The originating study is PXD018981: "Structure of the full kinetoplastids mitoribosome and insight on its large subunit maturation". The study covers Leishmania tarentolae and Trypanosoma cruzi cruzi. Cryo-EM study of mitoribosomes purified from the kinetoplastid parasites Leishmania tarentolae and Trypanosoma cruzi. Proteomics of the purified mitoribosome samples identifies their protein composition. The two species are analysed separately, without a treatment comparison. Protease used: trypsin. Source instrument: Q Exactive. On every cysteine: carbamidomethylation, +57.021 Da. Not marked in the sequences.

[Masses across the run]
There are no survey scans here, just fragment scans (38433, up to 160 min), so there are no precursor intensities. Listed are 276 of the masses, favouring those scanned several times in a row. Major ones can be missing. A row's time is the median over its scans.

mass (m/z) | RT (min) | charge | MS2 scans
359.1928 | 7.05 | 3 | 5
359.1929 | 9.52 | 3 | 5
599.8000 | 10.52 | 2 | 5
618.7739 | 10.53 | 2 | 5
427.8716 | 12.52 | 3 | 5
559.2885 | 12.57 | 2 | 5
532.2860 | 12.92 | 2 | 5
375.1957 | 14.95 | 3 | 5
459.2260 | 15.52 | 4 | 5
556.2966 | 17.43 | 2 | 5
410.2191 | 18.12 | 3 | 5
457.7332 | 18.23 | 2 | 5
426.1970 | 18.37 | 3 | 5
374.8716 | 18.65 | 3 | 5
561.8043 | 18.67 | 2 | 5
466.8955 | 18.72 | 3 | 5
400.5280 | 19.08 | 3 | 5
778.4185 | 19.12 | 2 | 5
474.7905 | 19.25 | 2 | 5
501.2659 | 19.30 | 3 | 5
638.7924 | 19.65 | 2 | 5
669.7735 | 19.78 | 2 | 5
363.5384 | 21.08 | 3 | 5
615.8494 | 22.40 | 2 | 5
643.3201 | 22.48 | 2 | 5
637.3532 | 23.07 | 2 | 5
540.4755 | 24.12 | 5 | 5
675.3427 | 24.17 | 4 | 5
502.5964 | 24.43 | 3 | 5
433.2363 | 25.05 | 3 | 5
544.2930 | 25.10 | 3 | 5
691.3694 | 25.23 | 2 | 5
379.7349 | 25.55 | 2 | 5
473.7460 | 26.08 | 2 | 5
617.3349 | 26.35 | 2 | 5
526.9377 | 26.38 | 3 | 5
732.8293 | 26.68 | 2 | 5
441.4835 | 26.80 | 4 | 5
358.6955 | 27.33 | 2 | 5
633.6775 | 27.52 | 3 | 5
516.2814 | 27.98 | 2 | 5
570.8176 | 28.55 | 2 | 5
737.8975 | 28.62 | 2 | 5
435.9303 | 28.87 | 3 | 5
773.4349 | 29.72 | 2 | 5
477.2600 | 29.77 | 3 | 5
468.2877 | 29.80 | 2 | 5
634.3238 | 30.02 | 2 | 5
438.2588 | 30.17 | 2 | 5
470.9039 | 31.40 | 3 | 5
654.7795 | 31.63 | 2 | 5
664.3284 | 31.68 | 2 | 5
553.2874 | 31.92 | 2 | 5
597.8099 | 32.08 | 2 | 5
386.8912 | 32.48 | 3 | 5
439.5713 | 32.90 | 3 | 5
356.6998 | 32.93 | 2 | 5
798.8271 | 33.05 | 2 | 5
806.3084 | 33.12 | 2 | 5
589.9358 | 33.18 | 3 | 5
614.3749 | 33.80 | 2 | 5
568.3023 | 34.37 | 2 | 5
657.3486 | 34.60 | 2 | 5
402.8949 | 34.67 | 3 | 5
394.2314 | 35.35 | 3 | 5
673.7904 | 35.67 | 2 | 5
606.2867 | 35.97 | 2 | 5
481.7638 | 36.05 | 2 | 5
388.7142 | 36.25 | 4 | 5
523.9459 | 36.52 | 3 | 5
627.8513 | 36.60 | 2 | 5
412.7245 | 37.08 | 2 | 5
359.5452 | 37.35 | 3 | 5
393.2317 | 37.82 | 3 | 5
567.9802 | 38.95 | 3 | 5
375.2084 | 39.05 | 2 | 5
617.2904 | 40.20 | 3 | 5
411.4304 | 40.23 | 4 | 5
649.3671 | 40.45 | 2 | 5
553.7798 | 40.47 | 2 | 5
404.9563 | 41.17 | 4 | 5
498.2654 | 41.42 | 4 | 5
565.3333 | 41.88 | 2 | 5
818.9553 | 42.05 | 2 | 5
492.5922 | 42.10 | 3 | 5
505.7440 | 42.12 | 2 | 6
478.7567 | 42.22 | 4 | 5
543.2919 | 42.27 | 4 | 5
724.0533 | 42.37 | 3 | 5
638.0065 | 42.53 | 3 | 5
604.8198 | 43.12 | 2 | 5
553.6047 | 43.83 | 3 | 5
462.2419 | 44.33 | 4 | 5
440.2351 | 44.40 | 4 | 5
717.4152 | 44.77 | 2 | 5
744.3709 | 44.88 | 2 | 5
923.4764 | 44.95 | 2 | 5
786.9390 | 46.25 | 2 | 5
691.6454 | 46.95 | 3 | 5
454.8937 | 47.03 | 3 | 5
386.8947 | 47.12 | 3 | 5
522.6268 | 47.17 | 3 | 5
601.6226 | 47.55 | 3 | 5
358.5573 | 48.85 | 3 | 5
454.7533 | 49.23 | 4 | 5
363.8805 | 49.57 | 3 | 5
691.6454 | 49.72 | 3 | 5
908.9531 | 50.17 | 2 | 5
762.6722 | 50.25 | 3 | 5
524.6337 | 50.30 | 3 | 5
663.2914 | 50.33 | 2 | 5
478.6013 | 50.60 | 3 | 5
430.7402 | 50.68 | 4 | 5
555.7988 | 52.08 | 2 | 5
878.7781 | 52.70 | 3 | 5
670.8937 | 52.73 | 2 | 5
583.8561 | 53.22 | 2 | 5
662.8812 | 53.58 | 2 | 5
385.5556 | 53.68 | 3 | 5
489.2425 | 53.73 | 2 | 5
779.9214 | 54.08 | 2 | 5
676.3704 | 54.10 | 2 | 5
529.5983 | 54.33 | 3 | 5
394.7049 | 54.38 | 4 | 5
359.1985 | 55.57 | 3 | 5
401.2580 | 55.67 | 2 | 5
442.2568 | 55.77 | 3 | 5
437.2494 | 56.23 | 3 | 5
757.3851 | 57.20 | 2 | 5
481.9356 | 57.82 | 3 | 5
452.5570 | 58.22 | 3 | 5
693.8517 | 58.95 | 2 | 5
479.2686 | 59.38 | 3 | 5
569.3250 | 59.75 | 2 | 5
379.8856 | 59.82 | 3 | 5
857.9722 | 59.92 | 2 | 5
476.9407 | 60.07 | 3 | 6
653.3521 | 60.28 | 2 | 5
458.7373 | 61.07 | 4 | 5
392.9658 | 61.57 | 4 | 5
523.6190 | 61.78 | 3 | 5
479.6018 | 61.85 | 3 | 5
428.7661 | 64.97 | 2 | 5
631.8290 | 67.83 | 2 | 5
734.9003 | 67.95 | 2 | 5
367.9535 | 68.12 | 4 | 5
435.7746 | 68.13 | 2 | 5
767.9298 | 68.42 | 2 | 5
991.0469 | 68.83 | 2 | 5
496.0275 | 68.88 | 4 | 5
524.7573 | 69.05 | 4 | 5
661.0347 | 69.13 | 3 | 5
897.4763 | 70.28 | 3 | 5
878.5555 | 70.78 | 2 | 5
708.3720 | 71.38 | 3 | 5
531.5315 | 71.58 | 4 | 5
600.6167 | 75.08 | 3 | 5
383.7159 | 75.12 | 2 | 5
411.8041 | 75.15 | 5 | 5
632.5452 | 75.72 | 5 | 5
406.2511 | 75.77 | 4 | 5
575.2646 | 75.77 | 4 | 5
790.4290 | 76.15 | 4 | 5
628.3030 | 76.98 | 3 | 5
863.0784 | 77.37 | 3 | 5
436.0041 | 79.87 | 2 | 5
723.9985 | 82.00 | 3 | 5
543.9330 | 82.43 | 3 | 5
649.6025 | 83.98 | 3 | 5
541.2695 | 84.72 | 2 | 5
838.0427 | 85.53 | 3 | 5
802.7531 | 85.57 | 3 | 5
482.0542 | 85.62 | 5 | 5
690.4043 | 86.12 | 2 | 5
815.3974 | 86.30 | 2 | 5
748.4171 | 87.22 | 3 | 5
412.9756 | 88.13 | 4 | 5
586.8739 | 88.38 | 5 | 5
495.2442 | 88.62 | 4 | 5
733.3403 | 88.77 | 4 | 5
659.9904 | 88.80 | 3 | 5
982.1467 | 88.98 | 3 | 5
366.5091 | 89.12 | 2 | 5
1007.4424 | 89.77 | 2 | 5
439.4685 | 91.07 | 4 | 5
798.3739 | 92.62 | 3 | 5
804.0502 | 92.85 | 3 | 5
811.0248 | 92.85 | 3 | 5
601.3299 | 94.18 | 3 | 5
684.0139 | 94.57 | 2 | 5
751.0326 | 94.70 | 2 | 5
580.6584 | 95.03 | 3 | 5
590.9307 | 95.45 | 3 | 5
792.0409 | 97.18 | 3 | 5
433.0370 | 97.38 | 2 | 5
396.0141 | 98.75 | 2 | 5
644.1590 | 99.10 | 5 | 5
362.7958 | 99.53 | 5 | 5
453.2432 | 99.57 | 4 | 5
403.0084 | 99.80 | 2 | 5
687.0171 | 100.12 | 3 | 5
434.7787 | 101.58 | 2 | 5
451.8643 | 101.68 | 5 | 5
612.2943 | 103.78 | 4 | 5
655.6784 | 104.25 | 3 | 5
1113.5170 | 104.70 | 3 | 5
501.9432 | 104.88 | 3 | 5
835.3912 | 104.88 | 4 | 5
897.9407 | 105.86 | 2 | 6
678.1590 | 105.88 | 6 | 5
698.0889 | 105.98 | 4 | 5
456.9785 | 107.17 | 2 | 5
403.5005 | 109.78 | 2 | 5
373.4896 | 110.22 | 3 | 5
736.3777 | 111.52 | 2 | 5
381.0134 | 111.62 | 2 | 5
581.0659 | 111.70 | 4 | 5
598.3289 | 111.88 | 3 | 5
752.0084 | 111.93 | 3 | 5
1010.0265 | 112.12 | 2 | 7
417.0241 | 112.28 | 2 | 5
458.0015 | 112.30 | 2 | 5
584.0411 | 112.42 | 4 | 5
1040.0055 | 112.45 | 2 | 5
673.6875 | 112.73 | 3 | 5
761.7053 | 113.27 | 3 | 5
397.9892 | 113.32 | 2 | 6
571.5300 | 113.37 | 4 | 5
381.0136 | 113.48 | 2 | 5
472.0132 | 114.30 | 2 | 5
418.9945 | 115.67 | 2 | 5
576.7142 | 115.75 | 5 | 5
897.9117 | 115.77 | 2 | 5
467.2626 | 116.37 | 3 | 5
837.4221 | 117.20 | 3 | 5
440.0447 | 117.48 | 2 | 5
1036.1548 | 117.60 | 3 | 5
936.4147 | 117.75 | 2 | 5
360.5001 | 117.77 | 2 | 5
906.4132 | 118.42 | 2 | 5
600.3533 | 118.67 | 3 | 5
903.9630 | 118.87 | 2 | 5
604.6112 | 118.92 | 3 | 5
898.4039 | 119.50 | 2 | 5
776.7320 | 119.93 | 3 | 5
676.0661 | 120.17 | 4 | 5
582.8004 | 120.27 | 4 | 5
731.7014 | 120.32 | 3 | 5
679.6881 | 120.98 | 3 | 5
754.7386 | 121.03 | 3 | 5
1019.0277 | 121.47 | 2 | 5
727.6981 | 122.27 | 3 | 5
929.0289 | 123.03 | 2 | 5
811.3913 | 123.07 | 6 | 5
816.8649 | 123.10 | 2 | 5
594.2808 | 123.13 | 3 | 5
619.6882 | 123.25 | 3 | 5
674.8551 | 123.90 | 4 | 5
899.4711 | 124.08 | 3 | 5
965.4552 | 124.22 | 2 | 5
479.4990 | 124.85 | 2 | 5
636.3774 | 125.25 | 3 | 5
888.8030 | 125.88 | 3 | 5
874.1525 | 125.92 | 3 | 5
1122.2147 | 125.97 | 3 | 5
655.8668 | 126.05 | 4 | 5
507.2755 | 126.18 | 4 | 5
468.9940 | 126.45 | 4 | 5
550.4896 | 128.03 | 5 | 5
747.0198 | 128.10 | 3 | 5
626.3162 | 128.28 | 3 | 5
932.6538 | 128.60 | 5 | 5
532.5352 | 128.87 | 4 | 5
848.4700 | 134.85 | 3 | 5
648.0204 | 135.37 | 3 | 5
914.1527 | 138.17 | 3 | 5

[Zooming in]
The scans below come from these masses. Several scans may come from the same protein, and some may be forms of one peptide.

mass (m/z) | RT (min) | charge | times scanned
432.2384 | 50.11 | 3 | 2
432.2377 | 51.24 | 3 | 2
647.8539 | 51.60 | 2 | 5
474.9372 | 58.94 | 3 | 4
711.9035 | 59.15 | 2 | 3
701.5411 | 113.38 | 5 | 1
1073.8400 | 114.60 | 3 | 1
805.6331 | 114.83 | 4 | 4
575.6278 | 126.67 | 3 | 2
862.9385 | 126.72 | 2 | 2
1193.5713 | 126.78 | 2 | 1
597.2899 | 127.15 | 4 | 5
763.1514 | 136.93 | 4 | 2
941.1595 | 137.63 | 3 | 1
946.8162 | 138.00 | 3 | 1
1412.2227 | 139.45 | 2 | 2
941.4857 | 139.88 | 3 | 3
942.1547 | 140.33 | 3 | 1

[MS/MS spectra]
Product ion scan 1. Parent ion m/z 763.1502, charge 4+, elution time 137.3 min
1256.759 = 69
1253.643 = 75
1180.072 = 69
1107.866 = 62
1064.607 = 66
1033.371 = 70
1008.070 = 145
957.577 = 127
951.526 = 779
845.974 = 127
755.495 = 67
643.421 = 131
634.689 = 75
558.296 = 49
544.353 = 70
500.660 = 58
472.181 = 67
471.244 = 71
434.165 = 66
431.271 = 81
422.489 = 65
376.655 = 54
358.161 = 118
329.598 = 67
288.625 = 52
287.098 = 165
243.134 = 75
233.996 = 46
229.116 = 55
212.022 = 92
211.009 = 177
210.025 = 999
Peptide candidates:
1) N(+0.98)GNFMDLELLPNPSHLEAVNSLVLGKAR (75%)
2) NGN(+0.98)FMDLELLPNPSHLEAVNSLVLGKAR (10%)
Fragment annotation under the best match:
229.116 int(DL)
243.134 int(LE)
287.098 b3
358.161 int(DLE)
431.271 y4
434.165 b4
471.244 int(DLEL)
544.353 y5
634.689 y18^3
643.421 y6
845.974 y16^2
951.526 y18^2
957.577 y9
1008.070 y19^2
1064.607 y20^2

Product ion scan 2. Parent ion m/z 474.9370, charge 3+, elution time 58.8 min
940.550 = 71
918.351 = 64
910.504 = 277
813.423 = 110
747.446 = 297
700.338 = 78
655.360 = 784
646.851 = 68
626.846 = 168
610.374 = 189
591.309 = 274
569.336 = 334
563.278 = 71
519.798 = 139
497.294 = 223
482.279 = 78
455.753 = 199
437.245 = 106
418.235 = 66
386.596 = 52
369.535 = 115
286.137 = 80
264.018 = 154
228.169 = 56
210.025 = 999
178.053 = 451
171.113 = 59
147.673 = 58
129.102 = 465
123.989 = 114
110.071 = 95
Peptide candidates:
1) IGDVKYHLGHRK (99%)
Fragment annotation:
110.071 immonium H
129.102 y1-H2O
171.113 b2
228.169 int(VK)
286.137 b3
418.235 y10^3
437.245 y11^3
455.753 y7^2
497.294 y4
519.798 y8^2
569.336 y9^2
610.374 y5
626.846 y10^2
646.851 y11-NH3^2
655.360 y11^2
747.446 y6
813.423 b7
910.504 y7

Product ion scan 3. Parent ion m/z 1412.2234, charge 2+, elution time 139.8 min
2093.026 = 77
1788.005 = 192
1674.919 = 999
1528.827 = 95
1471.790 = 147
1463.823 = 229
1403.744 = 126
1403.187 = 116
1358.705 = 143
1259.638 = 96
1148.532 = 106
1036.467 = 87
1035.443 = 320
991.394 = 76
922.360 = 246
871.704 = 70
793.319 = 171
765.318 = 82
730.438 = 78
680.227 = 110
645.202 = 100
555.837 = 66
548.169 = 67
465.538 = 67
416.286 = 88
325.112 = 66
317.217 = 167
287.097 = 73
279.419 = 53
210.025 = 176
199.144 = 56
Peptide candidates:
1) N(+0.98)GNFMDLELLPNPSHLEAVNSLVLGK picked at isotope +1 (80%)
2) NGN(+0.98)FMDLELLPNPSHLEAVNSLVLGK picked at isotope +1 (10%)
Fragment annotation under the best match:
287.097 b3
317.217 y3
416.286 y4
680.227 b6
730.438 y7
765.318 a7
793.319 b7
922.360 b8
1035.443 b9
1148.532 b10
1463.823 y14
1674.919 y16
1788.005 y17
2093.026 b19

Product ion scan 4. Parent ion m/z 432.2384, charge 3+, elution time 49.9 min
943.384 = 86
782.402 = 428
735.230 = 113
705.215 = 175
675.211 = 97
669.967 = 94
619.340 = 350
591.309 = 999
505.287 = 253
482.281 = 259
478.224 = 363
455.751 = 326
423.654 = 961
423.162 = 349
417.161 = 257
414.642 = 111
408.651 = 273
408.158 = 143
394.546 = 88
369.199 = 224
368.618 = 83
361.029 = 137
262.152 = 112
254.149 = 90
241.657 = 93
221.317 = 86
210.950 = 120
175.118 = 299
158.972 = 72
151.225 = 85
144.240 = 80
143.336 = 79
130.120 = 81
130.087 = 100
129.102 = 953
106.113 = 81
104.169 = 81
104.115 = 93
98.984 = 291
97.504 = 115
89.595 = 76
Compared with scan 2, the neutral mass is about 128.10 Da lighter. Moved by the same mass, divided by the ion's charge: scan 2's y4 to 369.199 (y3 here), y5 to 482.281 (y4 here), y6 to 619.340 (y5 here), y7 to 782.402 (y6 here), y8^2 to 455.751 (y7^2 here).
Peptide candidates:
1) IGDVKYHLGHR (99%)
Fragment annotation:
175.118 y1
369.199 y3
455.751 y7^2
482.281 y4
505.287 y8^2
591.309 y10^2
619.340 y5
782.402 y6

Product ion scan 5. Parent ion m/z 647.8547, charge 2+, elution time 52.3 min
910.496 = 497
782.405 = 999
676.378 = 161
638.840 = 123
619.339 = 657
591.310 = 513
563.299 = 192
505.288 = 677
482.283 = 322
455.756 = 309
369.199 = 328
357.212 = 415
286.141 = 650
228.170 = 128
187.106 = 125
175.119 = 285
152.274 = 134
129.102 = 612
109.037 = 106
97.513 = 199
The same neutral mass as scan 4, at another charge, but 2 min later. Shared peaks include scan 4's y1, y3, y4, y5, y6, y7^2, y8^2 and y10^2.
Peptide candidates:
1) IGDVKYHLGHR (99%)
Fragment annotation:
175.119 y1
228.170 int(VK)
286.141 b3
369.199 y3
455.756 y7^2
482.283 y4
505.288 y8^2
591.310 y10^2
619.339 y5
638.840 precursor-H2O^2
676.378 b6
782.405 y6
910.496 y7

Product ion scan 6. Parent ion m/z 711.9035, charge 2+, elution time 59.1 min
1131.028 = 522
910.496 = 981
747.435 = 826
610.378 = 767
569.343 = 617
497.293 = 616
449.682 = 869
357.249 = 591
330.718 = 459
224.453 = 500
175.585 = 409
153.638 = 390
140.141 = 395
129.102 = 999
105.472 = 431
The same neutral mass as scan 2, in a different charge state and at about the same time. The peaks in common include that scan's y4, y5, y6 and y7.
Peptide candidates:
1) IGDVKYHLGHRK (90%)
Fragment annotation:
129.102 y1-H2O
497.293 y4
610.378 y5
747.435 y6
910.496 y7

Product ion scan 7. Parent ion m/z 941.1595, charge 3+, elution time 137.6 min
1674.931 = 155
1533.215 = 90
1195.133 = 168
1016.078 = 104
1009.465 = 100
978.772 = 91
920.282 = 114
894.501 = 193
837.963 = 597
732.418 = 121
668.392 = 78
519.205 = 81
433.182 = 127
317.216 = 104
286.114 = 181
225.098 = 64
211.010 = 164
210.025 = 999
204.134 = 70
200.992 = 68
Peptide candidates:
1) NGNFMDLELLPNPSHLEAVNSLVLGK (90%)
Fragment annotation:
204.134 y2
225.098 int(SH)
286.114 b3
317.216 y3
433.182 b4
732.418 y14^2
837.963 y16^2
894.501 y17^2
1195.133 y22^2
1674.931 y16

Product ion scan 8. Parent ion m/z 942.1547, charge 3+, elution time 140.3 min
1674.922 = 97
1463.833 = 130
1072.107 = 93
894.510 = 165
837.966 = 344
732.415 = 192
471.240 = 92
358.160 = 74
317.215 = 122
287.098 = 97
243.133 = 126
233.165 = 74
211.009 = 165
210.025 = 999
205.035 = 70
Peptide candidates:
1) N(+0.98)GNFMDLELLPNPSHLEAVNSLVLGK picked at isotope +2 (50%)
2) NGN(+0.98)FMDLELLPNPSHLEAVNSLVLGK picked at isotope +2 (10%)
Fragment annotation under the best match:
243.133 int(LE)
287.098 b3
317.215 y3
358.160 int(DLE)
732.415 y14^2
837.966 y16^2
894.510 y17^2
1072.107 y20^2
1463.833 y14
1674.922 y16

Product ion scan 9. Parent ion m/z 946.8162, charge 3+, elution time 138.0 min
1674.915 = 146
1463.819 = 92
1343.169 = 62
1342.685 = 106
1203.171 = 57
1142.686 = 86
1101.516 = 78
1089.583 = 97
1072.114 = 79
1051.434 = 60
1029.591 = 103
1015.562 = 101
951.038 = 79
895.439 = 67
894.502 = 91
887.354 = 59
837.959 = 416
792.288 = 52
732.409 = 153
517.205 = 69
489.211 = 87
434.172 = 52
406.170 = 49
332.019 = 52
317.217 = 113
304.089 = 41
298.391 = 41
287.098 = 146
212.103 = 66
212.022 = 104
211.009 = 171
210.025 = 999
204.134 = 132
Compared with scan 7, the neutral mass is about 16.97 Da heavier. Shared peaks include scan 7's y2, y3, y14^2, y16, y16^2 and y17^2.
Peptide candidates:
1) N(+0.98)GNFM(+15.99)DLELLPNPSHLEAVNSLVLGK (70%)
2) NGN(+0.98)FM(+15.99)DLELLPNPSHLEAVNSLVLGK (15%)
Fragment annotation under the best match:
204.134 y2
212.103 int(PN)
287.098 b3
317.217 y3
517.205 b5-CH4SO
732.409 y14^2
792.288 b7-NH3
837.959 y16^2
894.502 y17^2
951.038 y18^2
1015.562 y19^2
1029.591 y10
1051.434 b9
1072.114 y20^2
1142.686 y11
1463.819 y14
1674.915 y16

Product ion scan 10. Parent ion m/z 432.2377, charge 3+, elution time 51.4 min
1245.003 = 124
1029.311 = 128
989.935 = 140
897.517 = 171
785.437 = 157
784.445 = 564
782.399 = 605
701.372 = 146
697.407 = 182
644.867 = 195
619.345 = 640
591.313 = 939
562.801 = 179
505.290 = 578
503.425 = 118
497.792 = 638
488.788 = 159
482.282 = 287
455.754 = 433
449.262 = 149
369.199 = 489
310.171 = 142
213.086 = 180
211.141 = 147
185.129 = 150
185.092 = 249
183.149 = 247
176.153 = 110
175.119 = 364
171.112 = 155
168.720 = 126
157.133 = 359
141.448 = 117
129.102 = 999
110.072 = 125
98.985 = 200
Same precursor as scan 4. Recurring here: scan 4's y1, y3, y4, y5, y6, y7^2, y8^2 and y10^2.
Peptide candidates:
1) IGDVKYHLGHR (99%)
Fragment annotation:
110.072 immonium H
171.112 b2
175.119 y1
310.171 y5^2
369.199 y3
455.754 y7^2
482.282 y4
505.290 y8^2
562.801 y9^2
591.313 y10^2
619.345 y5
782.399 y6

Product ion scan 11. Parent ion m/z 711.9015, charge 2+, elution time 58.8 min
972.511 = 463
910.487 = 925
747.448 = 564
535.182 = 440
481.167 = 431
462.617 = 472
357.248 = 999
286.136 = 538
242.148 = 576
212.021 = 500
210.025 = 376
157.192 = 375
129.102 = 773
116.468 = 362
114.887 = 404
Same neutral mass as scan 2, in a different charge state and at about the same time. Shared peaks include scan 2's b3, y6 and y7.
Peptide candidates:
1) IGDVKYHLGHRK (90%)
Fragment annotation:
129.102 y1-H2O
286.136 b3
747.448 y6
910.487 y7

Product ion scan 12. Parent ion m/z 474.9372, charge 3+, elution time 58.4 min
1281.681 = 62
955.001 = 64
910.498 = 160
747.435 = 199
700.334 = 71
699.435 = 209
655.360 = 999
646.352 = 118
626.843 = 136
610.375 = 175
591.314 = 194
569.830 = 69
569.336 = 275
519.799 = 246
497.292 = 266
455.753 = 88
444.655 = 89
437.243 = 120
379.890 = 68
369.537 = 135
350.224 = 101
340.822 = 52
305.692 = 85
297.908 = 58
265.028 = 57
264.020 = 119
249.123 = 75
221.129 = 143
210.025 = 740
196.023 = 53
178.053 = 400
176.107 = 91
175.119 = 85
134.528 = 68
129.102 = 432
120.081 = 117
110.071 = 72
The same precursor as scan 2 and at about the same time. The peaks in common include scan 2's y6, y7, y7^2, y8^2, y9^2, y10^2, y11^2 and y11^3.
Peptide candidates:
1) IGDVKYHLGHRK (99%)
Fragment annotation:
110.071 immonium H
129.102 y1-H2O
305.692 y5^2
379.890 y9^3
437.243 y11^3
455.753 y7^2
497.292 y4
519.799 y8^2
569.336 y9^2
610.375 y5
626.843 y10^2
646.352 y11-H2O^2
655.360 y11^2
747.435 y6
910.498 y7

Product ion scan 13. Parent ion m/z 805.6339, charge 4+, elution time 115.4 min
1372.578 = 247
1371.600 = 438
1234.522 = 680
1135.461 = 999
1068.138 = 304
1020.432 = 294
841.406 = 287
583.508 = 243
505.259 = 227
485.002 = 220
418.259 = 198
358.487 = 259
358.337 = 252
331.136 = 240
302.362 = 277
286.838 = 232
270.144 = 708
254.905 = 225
Peptide candidates:
1) SSIYCSDLSKVNNAPVLHVN(+0.98)GDDVEACVR (60%)
Fragment annotation:
270.144 b3-H2O
505.259 y4
841.406 y23^3
1020.432 y9
1135.461 y10
1234.522 y11
1371.600 y12

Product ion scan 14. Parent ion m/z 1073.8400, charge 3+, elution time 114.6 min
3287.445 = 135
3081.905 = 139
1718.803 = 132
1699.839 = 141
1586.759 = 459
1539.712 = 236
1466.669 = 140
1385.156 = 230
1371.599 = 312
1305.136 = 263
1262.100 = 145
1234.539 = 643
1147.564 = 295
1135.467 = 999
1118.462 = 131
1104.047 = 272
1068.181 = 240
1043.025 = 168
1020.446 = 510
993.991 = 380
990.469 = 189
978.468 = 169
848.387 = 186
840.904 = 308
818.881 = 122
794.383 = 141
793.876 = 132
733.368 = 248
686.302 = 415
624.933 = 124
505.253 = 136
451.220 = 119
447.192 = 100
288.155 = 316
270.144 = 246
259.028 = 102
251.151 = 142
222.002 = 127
Peptide candidates:
1) SSIYCSDLSKVNNAPVLHVN(+0.98)GDDVEACVR (99%)
Fragment annotation:
251.151 int(LH)
270.144 b3-H2O
288.155 b3
451.220 b4
505.253 y4
686.302 y12^2
733.368 y6
818.881 b15^2
840.904 y15^2
848.387 y7
990.469 y18^2
1020.446 y9
1043.025 b19^2
1104.047 y20^2
1135.467 y10
1147.564 y21^2
1234.539 y11
1305.136 y24^2
1371.599 y12
1385.156 y25^2
1466.669 y26^2
1539.712 b14
1718.803 b16-NH3

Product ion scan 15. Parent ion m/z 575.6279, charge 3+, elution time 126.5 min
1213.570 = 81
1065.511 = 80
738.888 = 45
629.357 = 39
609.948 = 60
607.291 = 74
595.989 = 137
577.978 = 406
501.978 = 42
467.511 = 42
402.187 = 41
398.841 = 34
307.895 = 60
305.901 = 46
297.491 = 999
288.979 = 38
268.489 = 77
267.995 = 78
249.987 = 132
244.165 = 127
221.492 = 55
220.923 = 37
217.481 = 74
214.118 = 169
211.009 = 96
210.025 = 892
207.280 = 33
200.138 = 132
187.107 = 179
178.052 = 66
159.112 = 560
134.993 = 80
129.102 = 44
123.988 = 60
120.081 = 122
Peptide candidates:
1) SVVNIFCEFEGKAPK (90%)
Fragment annotation:
120.081 immonium F
129.102 y1-H2O
159.112 a2
187.107 b2
244.165 y2
629.357 y6
1065.511 y9

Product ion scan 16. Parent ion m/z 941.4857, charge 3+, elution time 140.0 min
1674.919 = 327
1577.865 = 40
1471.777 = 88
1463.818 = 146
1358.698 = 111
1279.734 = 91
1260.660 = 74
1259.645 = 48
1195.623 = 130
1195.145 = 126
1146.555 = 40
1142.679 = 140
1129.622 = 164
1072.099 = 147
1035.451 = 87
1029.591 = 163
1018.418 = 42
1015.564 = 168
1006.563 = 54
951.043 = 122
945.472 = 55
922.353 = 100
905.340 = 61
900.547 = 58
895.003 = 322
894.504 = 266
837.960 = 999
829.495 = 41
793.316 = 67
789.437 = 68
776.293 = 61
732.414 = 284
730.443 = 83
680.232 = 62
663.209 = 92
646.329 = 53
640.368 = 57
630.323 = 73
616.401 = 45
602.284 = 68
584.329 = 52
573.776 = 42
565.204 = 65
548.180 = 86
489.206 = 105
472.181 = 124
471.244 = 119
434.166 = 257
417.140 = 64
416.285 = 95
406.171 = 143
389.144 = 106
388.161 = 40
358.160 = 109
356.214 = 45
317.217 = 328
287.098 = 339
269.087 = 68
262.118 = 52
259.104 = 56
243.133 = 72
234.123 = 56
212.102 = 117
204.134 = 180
Peptide candidates:
1) NGN(+0.98)FMDLELLPNPSHLEAVNSLVLGK (45%)
2) N(+0.98)GNFMDLELLPNPSHLEAVNSLVLGK (40%)
Fragment annotation under the best match:
204.134 y2
212.102 int(PN)
243.133 int(LE)
259.104 a3
269.087 b3-H2O
287.098 b3
317.217 y3
356.214 int(LEL)
358.160 int(DLE)
406.171 a4
416.285 y4
417.140 b4-NH3
434.166 b4
471.244 int(DLEL)
548.180 b5-NH3
565.204 b5
616.401 y6
640.368 y12^2
646.329 int(PNPSHL)
663.209 b6-NH3
680.232 b6
730.443 y7
732.414 y14^2
776.293 b7-NH3
789.437 y15^2
793.316 b7
837.960 y16^2
894.504 y17^2
895.003 y17^2 M+1
900.547 y9
905.340 b8-NH3
922.353 b8
951.043 y18^2
1006.563 y19-H2O^2
1015.564 y19^2
1018.418 b9-NH3
1029.591 y10
1035.451 b9
1072.099 y20^2
1129.622 y21^2
1142.679 y11
1195.145 y22^2
1279.734 y12
1463.818 y14
1577.865 y15
1674.919 y16

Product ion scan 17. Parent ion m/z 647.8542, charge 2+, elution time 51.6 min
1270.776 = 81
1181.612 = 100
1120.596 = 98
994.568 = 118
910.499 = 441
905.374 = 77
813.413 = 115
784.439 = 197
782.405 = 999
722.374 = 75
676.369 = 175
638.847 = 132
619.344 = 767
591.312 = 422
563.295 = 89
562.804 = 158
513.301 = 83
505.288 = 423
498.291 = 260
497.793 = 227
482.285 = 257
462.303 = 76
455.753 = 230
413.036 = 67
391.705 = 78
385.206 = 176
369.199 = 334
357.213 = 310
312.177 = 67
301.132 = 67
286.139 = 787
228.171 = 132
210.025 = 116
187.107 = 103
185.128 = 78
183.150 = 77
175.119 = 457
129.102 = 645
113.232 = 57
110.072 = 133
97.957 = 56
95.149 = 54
The same neutral mass as scan 4, in a different charge state, but 2 min later. The peaks in common include scan 4's y1, y3, y4, y5, y6, y7^2, y8^2 and y10^2.
Peptide candidates:
1) IGDVKYHLGHR (99%)
Fragment annotation:
110.072 immonium H
175.119 y1
228.171 int(VK)
286.139 b3
301.132 int(YH)
312.177 y2
357.213 a4
369.199 y3
385.206 b4
391.705 y6^2
455.753 y7^2
482.285 y4
505.288 y8^2
513.301 b5
562.804 y9^2
591.312 y10^2
619.344 y5
638.847 precursor-H2O^2
676.369 b6
782.405 y6
910.499 y7
1120.596 b10
1181.612 y10

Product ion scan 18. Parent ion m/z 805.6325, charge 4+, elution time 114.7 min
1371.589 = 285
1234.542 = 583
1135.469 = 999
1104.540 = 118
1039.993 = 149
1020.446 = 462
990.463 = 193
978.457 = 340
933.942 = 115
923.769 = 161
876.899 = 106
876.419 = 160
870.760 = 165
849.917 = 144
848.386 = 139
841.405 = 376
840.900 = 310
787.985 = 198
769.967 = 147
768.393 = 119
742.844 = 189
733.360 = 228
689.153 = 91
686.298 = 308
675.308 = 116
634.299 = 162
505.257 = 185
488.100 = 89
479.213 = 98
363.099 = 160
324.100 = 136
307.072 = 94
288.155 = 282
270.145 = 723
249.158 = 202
Same neutral mass as scan 14, in a different charge state and at about the same time. Shared peaks include that scan's y7, y9, y10, y11, y12, y12^2, y15^2 and y18^2.
Peptide candidates:
1) SSIYCSDLSKVNNAPVLHVN(+0.98)GDDVEACVR (99%)
Fragment annotation:
270.145 b3-H2O
288.155 b3
324.100 int(YC)
505.257 y4
634.299 y5
686.298 y12^2
733.360 y6
742.844 y13^2
840.900 y15^2
841.405 y23^3
848.386 y7
876.419 y16^2
923.769 y25^3
990.463 y18^2
1020.446 y9
1039.993 y19^2
1135.469 y10
1234.542 y11
1371.589 y12

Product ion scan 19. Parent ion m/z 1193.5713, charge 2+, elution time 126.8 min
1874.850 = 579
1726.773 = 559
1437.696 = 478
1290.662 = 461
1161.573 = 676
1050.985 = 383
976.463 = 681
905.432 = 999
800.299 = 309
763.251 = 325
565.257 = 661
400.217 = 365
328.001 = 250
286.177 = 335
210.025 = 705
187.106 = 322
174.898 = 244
Against scan 15, this peptide measures about 661.27 Da heavier. The peaks in common include scan 15's b2. Moved by the same mass: scan 15's y2 to 905.432 (y7 here), y9 to 1726.773 (y14 here).
Peptide candidates:
1) SVVNIFCEFEGKAPKDQMMR (90%)
Fragment annotation:
187.106 b2
286.177 b3
400.217 b4
565.257 y4
905.432 y7
976.463 y8
1050.985 y17^2
1161.573 y10
1437.696 y12
1726.773 y14

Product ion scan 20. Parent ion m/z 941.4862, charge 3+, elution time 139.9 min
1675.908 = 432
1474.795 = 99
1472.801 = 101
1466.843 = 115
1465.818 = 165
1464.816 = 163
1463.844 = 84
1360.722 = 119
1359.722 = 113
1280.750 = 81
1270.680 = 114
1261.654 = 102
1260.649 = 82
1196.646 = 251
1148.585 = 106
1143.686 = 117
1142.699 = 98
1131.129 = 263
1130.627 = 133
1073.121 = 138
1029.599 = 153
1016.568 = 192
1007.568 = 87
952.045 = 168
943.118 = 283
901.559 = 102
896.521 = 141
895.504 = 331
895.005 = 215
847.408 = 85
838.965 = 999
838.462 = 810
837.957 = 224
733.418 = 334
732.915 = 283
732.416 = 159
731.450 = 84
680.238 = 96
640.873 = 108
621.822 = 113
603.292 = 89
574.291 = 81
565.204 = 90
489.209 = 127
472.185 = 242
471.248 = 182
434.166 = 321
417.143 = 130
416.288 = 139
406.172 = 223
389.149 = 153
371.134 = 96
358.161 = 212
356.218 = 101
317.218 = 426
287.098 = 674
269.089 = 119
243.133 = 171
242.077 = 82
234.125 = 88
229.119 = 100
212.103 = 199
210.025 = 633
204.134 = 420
Relative to scan 7, the neutral mass is about 0.98 Da heavier. The peaks in common include scan 7's y2, y3, y14^2 and y16^2. Shifted by that mass: that scan's b3 to 287.098, b4 to 434.166.
Peptide candidates:
1) N(+0.98)GNFMDLELLPNPSHLEAVNSLVLGK (70%)
2) NGN(+0.98)FMDLELLPNPSHLEAVNSLVLGK (15%)
Fragment annotation under the best match:
204.134 y2
269.089 b3-H2O
287.098 b3
317.218 y3
356.218 int(LEL)
358.161 int(DLE)
406.172 a4
416.288 y4
417.143 b4-NH3
434.166 b4
471.248 int(DLEL)
565.204 b5
680.238 b6
732.416 y14^2
837.957 y16^2
1029.599 y10
1142.699 y11
1463.844 y14

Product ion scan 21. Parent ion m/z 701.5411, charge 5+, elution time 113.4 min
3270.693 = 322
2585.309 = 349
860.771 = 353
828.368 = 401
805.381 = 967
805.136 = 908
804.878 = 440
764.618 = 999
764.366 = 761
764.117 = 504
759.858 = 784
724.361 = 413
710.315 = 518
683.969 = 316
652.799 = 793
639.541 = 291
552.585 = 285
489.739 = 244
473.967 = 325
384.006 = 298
Peptide candidates:
1) SSIYCSDLSKVNNAPVLHVN(+0.98)GDDVEACVRAGR (60%)
Fragment annotation:
552.585 y15^3
652.799 y12^2
710.315 y13^2
759.858 y14^2
828.368 y15^2

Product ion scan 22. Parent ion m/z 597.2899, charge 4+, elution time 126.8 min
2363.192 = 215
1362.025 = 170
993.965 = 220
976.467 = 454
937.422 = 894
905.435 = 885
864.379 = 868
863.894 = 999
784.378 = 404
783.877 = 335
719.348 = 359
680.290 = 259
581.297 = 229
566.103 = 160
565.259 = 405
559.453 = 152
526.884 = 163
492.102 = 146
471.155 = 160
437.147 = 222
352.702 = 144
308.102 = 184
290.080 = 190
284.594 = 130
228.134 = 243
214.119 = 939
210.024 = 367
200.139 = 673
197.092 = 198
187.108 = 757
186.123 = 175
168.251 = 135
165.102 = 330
Same neutral mass as scan 19, at another charge and at about the same time. Recurring here: scan 19's b2, y4, y7 and y8.
Peptide candidates:
1) SVVNIFCEFEGKAPKDQMMR (99%)
Fragment annotation:
186.123 int(GK)
187.108 b2
200.139 int(KA)
214.119 int(VN)
228.134 int(NI)
290.080 int(CE)
437.147 int(FCE)
565.259 y4
581.297 y10^2
680.290 y5
719.348 y12^2
783.877 y13^2
784.378 y13^2 M+1
863.894 y14^2
905.435 y7
937.422 y15^2
976.467 y8
993.965 y16^2

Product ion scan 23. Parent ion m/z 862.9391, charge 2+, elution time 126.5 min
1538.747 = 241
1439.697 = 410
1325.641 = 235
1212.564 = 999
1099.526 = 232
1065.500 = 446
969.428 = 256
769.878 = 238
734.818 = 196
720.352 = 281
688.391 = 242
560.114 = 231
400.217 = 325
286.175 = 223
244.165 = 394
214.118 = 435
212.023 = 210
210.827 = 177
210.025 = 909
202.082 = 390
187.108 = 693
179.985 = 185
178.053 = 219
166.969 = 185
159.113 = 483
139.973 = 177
The same neutral mass as scan 15, in a different charge state and at about the same time. Shared peaks include scan 15's b2, y2 and y9.
Peptide candidates:
1) SVVNIFCEFEGKAPK (90%)
Fragment annotation:
159.113 a2
187.108 b2
214.118 int(VN)
244.165 y2
286.175 b3
400.217 b4
720.352 y12^2
769.878 y13^2
1065.500 y9
1212.564 y10
1325.641 y11
1439.697 y12
1538.747 y13

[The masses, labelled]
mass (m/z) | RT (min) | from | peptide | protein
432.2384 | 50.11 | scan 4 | IGDVKYHLGHR | Transketolase-like pyrimidine-binding domain-containing protein (A0A7J6YAD1)
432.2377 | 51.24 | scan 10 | IGDVKYHLGHR | Transketolase-like pyrimidine-binding domain-containing protein (A0A7J6YAD1)
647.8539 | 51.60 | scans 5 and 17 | IGDVKYHLGHR | Transketolase-like pyrimidine-binding domain-containing protein (A0A7J6YAD1)
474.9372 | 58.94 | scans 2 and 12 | IGDVKYHLGHRK | Transketolase-like pyrimidine-binding domain-containing protein (A0A7J6YAD1)
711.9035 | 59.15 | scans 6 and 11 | IGDVKYHLGHRK | Transketolase-like pyrimidine-binding domain-containing protein (A0A7J6YAD1)
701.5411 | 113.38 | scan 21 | SSIYCSDLSKVNNAPVLHVN(+0.98)GDDVEACVRAGR (uncertain) | Transketolase-like pyrimidine-binding domain-containing protein (A0A7J6YAD1), if the peptide is right
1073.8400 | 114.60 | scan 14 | SSIYCSDLSKVNNAPVLHVN(+0.98)GDDVEACVR | Transketolase-like pyrimidine-binding domain-containing protein (A0A7J6YAD1)
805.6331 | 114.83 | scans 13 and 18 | SSIYCSDLSKVNNAPVLHVN(+0.98)GDDVEACVR | Transketolase-like pyrimidine-binding domain-containing protein (A0A7J6YAD1)
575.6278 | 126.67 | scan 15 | SVVNIFCEFEGKAPK | Transketolase-like pyrimidine-binding domain-containing protein (A0A7J6YAD1)
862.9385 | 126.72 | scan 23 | SVVNIFCEFEGKAPK | Transketolase-like pyrimidine-binding domain-containing protein (A0A7J6YAD1)
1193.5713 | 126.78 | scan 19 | SVVNIFCEFEGKAPKDQMMR | Transketolase-like pyrimidine-binding domain-containing protein (A0A7J6YAD1)
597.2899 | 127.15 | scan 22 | SVVNIFCEFEGKAPKDQMMR | Transketolase-like pyrimidine-binding domain-containing protein (A0A7J6YAD1)
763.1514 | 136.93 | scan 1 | N(+0.98)GNFMDLELLPNPSHLEAVNSLVLGKAR (uncertain) | Transketolase-like pyrimidine-binding domain-containing protein (A0A7J6YAD1)
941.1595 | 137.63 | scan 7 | NGNFMDLELLPNPSHLEAVNSLVLGK | Transketolase-like pyrimidine-binding domain-containing protein (A0A7J6YAD1)
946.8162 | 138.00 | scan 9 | N(+0.98)GNFM(+15.99)DLELLPNPSHLEAVNSLVLGK (site uncertain) | Transketolase-like pyrimidine-binding domain-containing protein (A0A7J6YAD1)
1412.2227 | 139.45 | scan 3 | N(+0.98)GNFMDLELLPNPSHLEAVNSLVLGK picked at isotope +1 (uncertain) | Transketolase-like pyrimidine-binding domain-containing protein (A0A7J6YAD1)
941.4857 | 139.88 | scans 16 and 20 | N(+0.98)GNFMDLELLPNPSHLEAVNSLVLGK (site uncertain) | Transketolase-like pyrimidine-binding domain-containing protein (A0A7J6YAD1)
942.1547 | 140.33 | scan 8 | N(+0.98)GNFMDLELLPNPSHLEAVNSLVLGK picked at isotope +2 (uncertain) | Transketolase-like pyrimidine-binding domain-containing protein (A0A7J6YAD1), if the peptide is right

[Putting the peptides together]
- Scans 1, 2, 3, 4, 5, 6, 7, 9, 10, 11, 12, 14, 15, 16, 17, 18, 19, 20, 22 and 23: 7 peptides of Transketolase-like pyrimidine-binding domain-containing protein (ECC02_003655, A0A7J6YAD1, Trypanosoma cruzi). These scans cover residues 298-329, 335-362 and 430-458 of its 1007 residues. Scans 8, 13 and 21 may belong here too.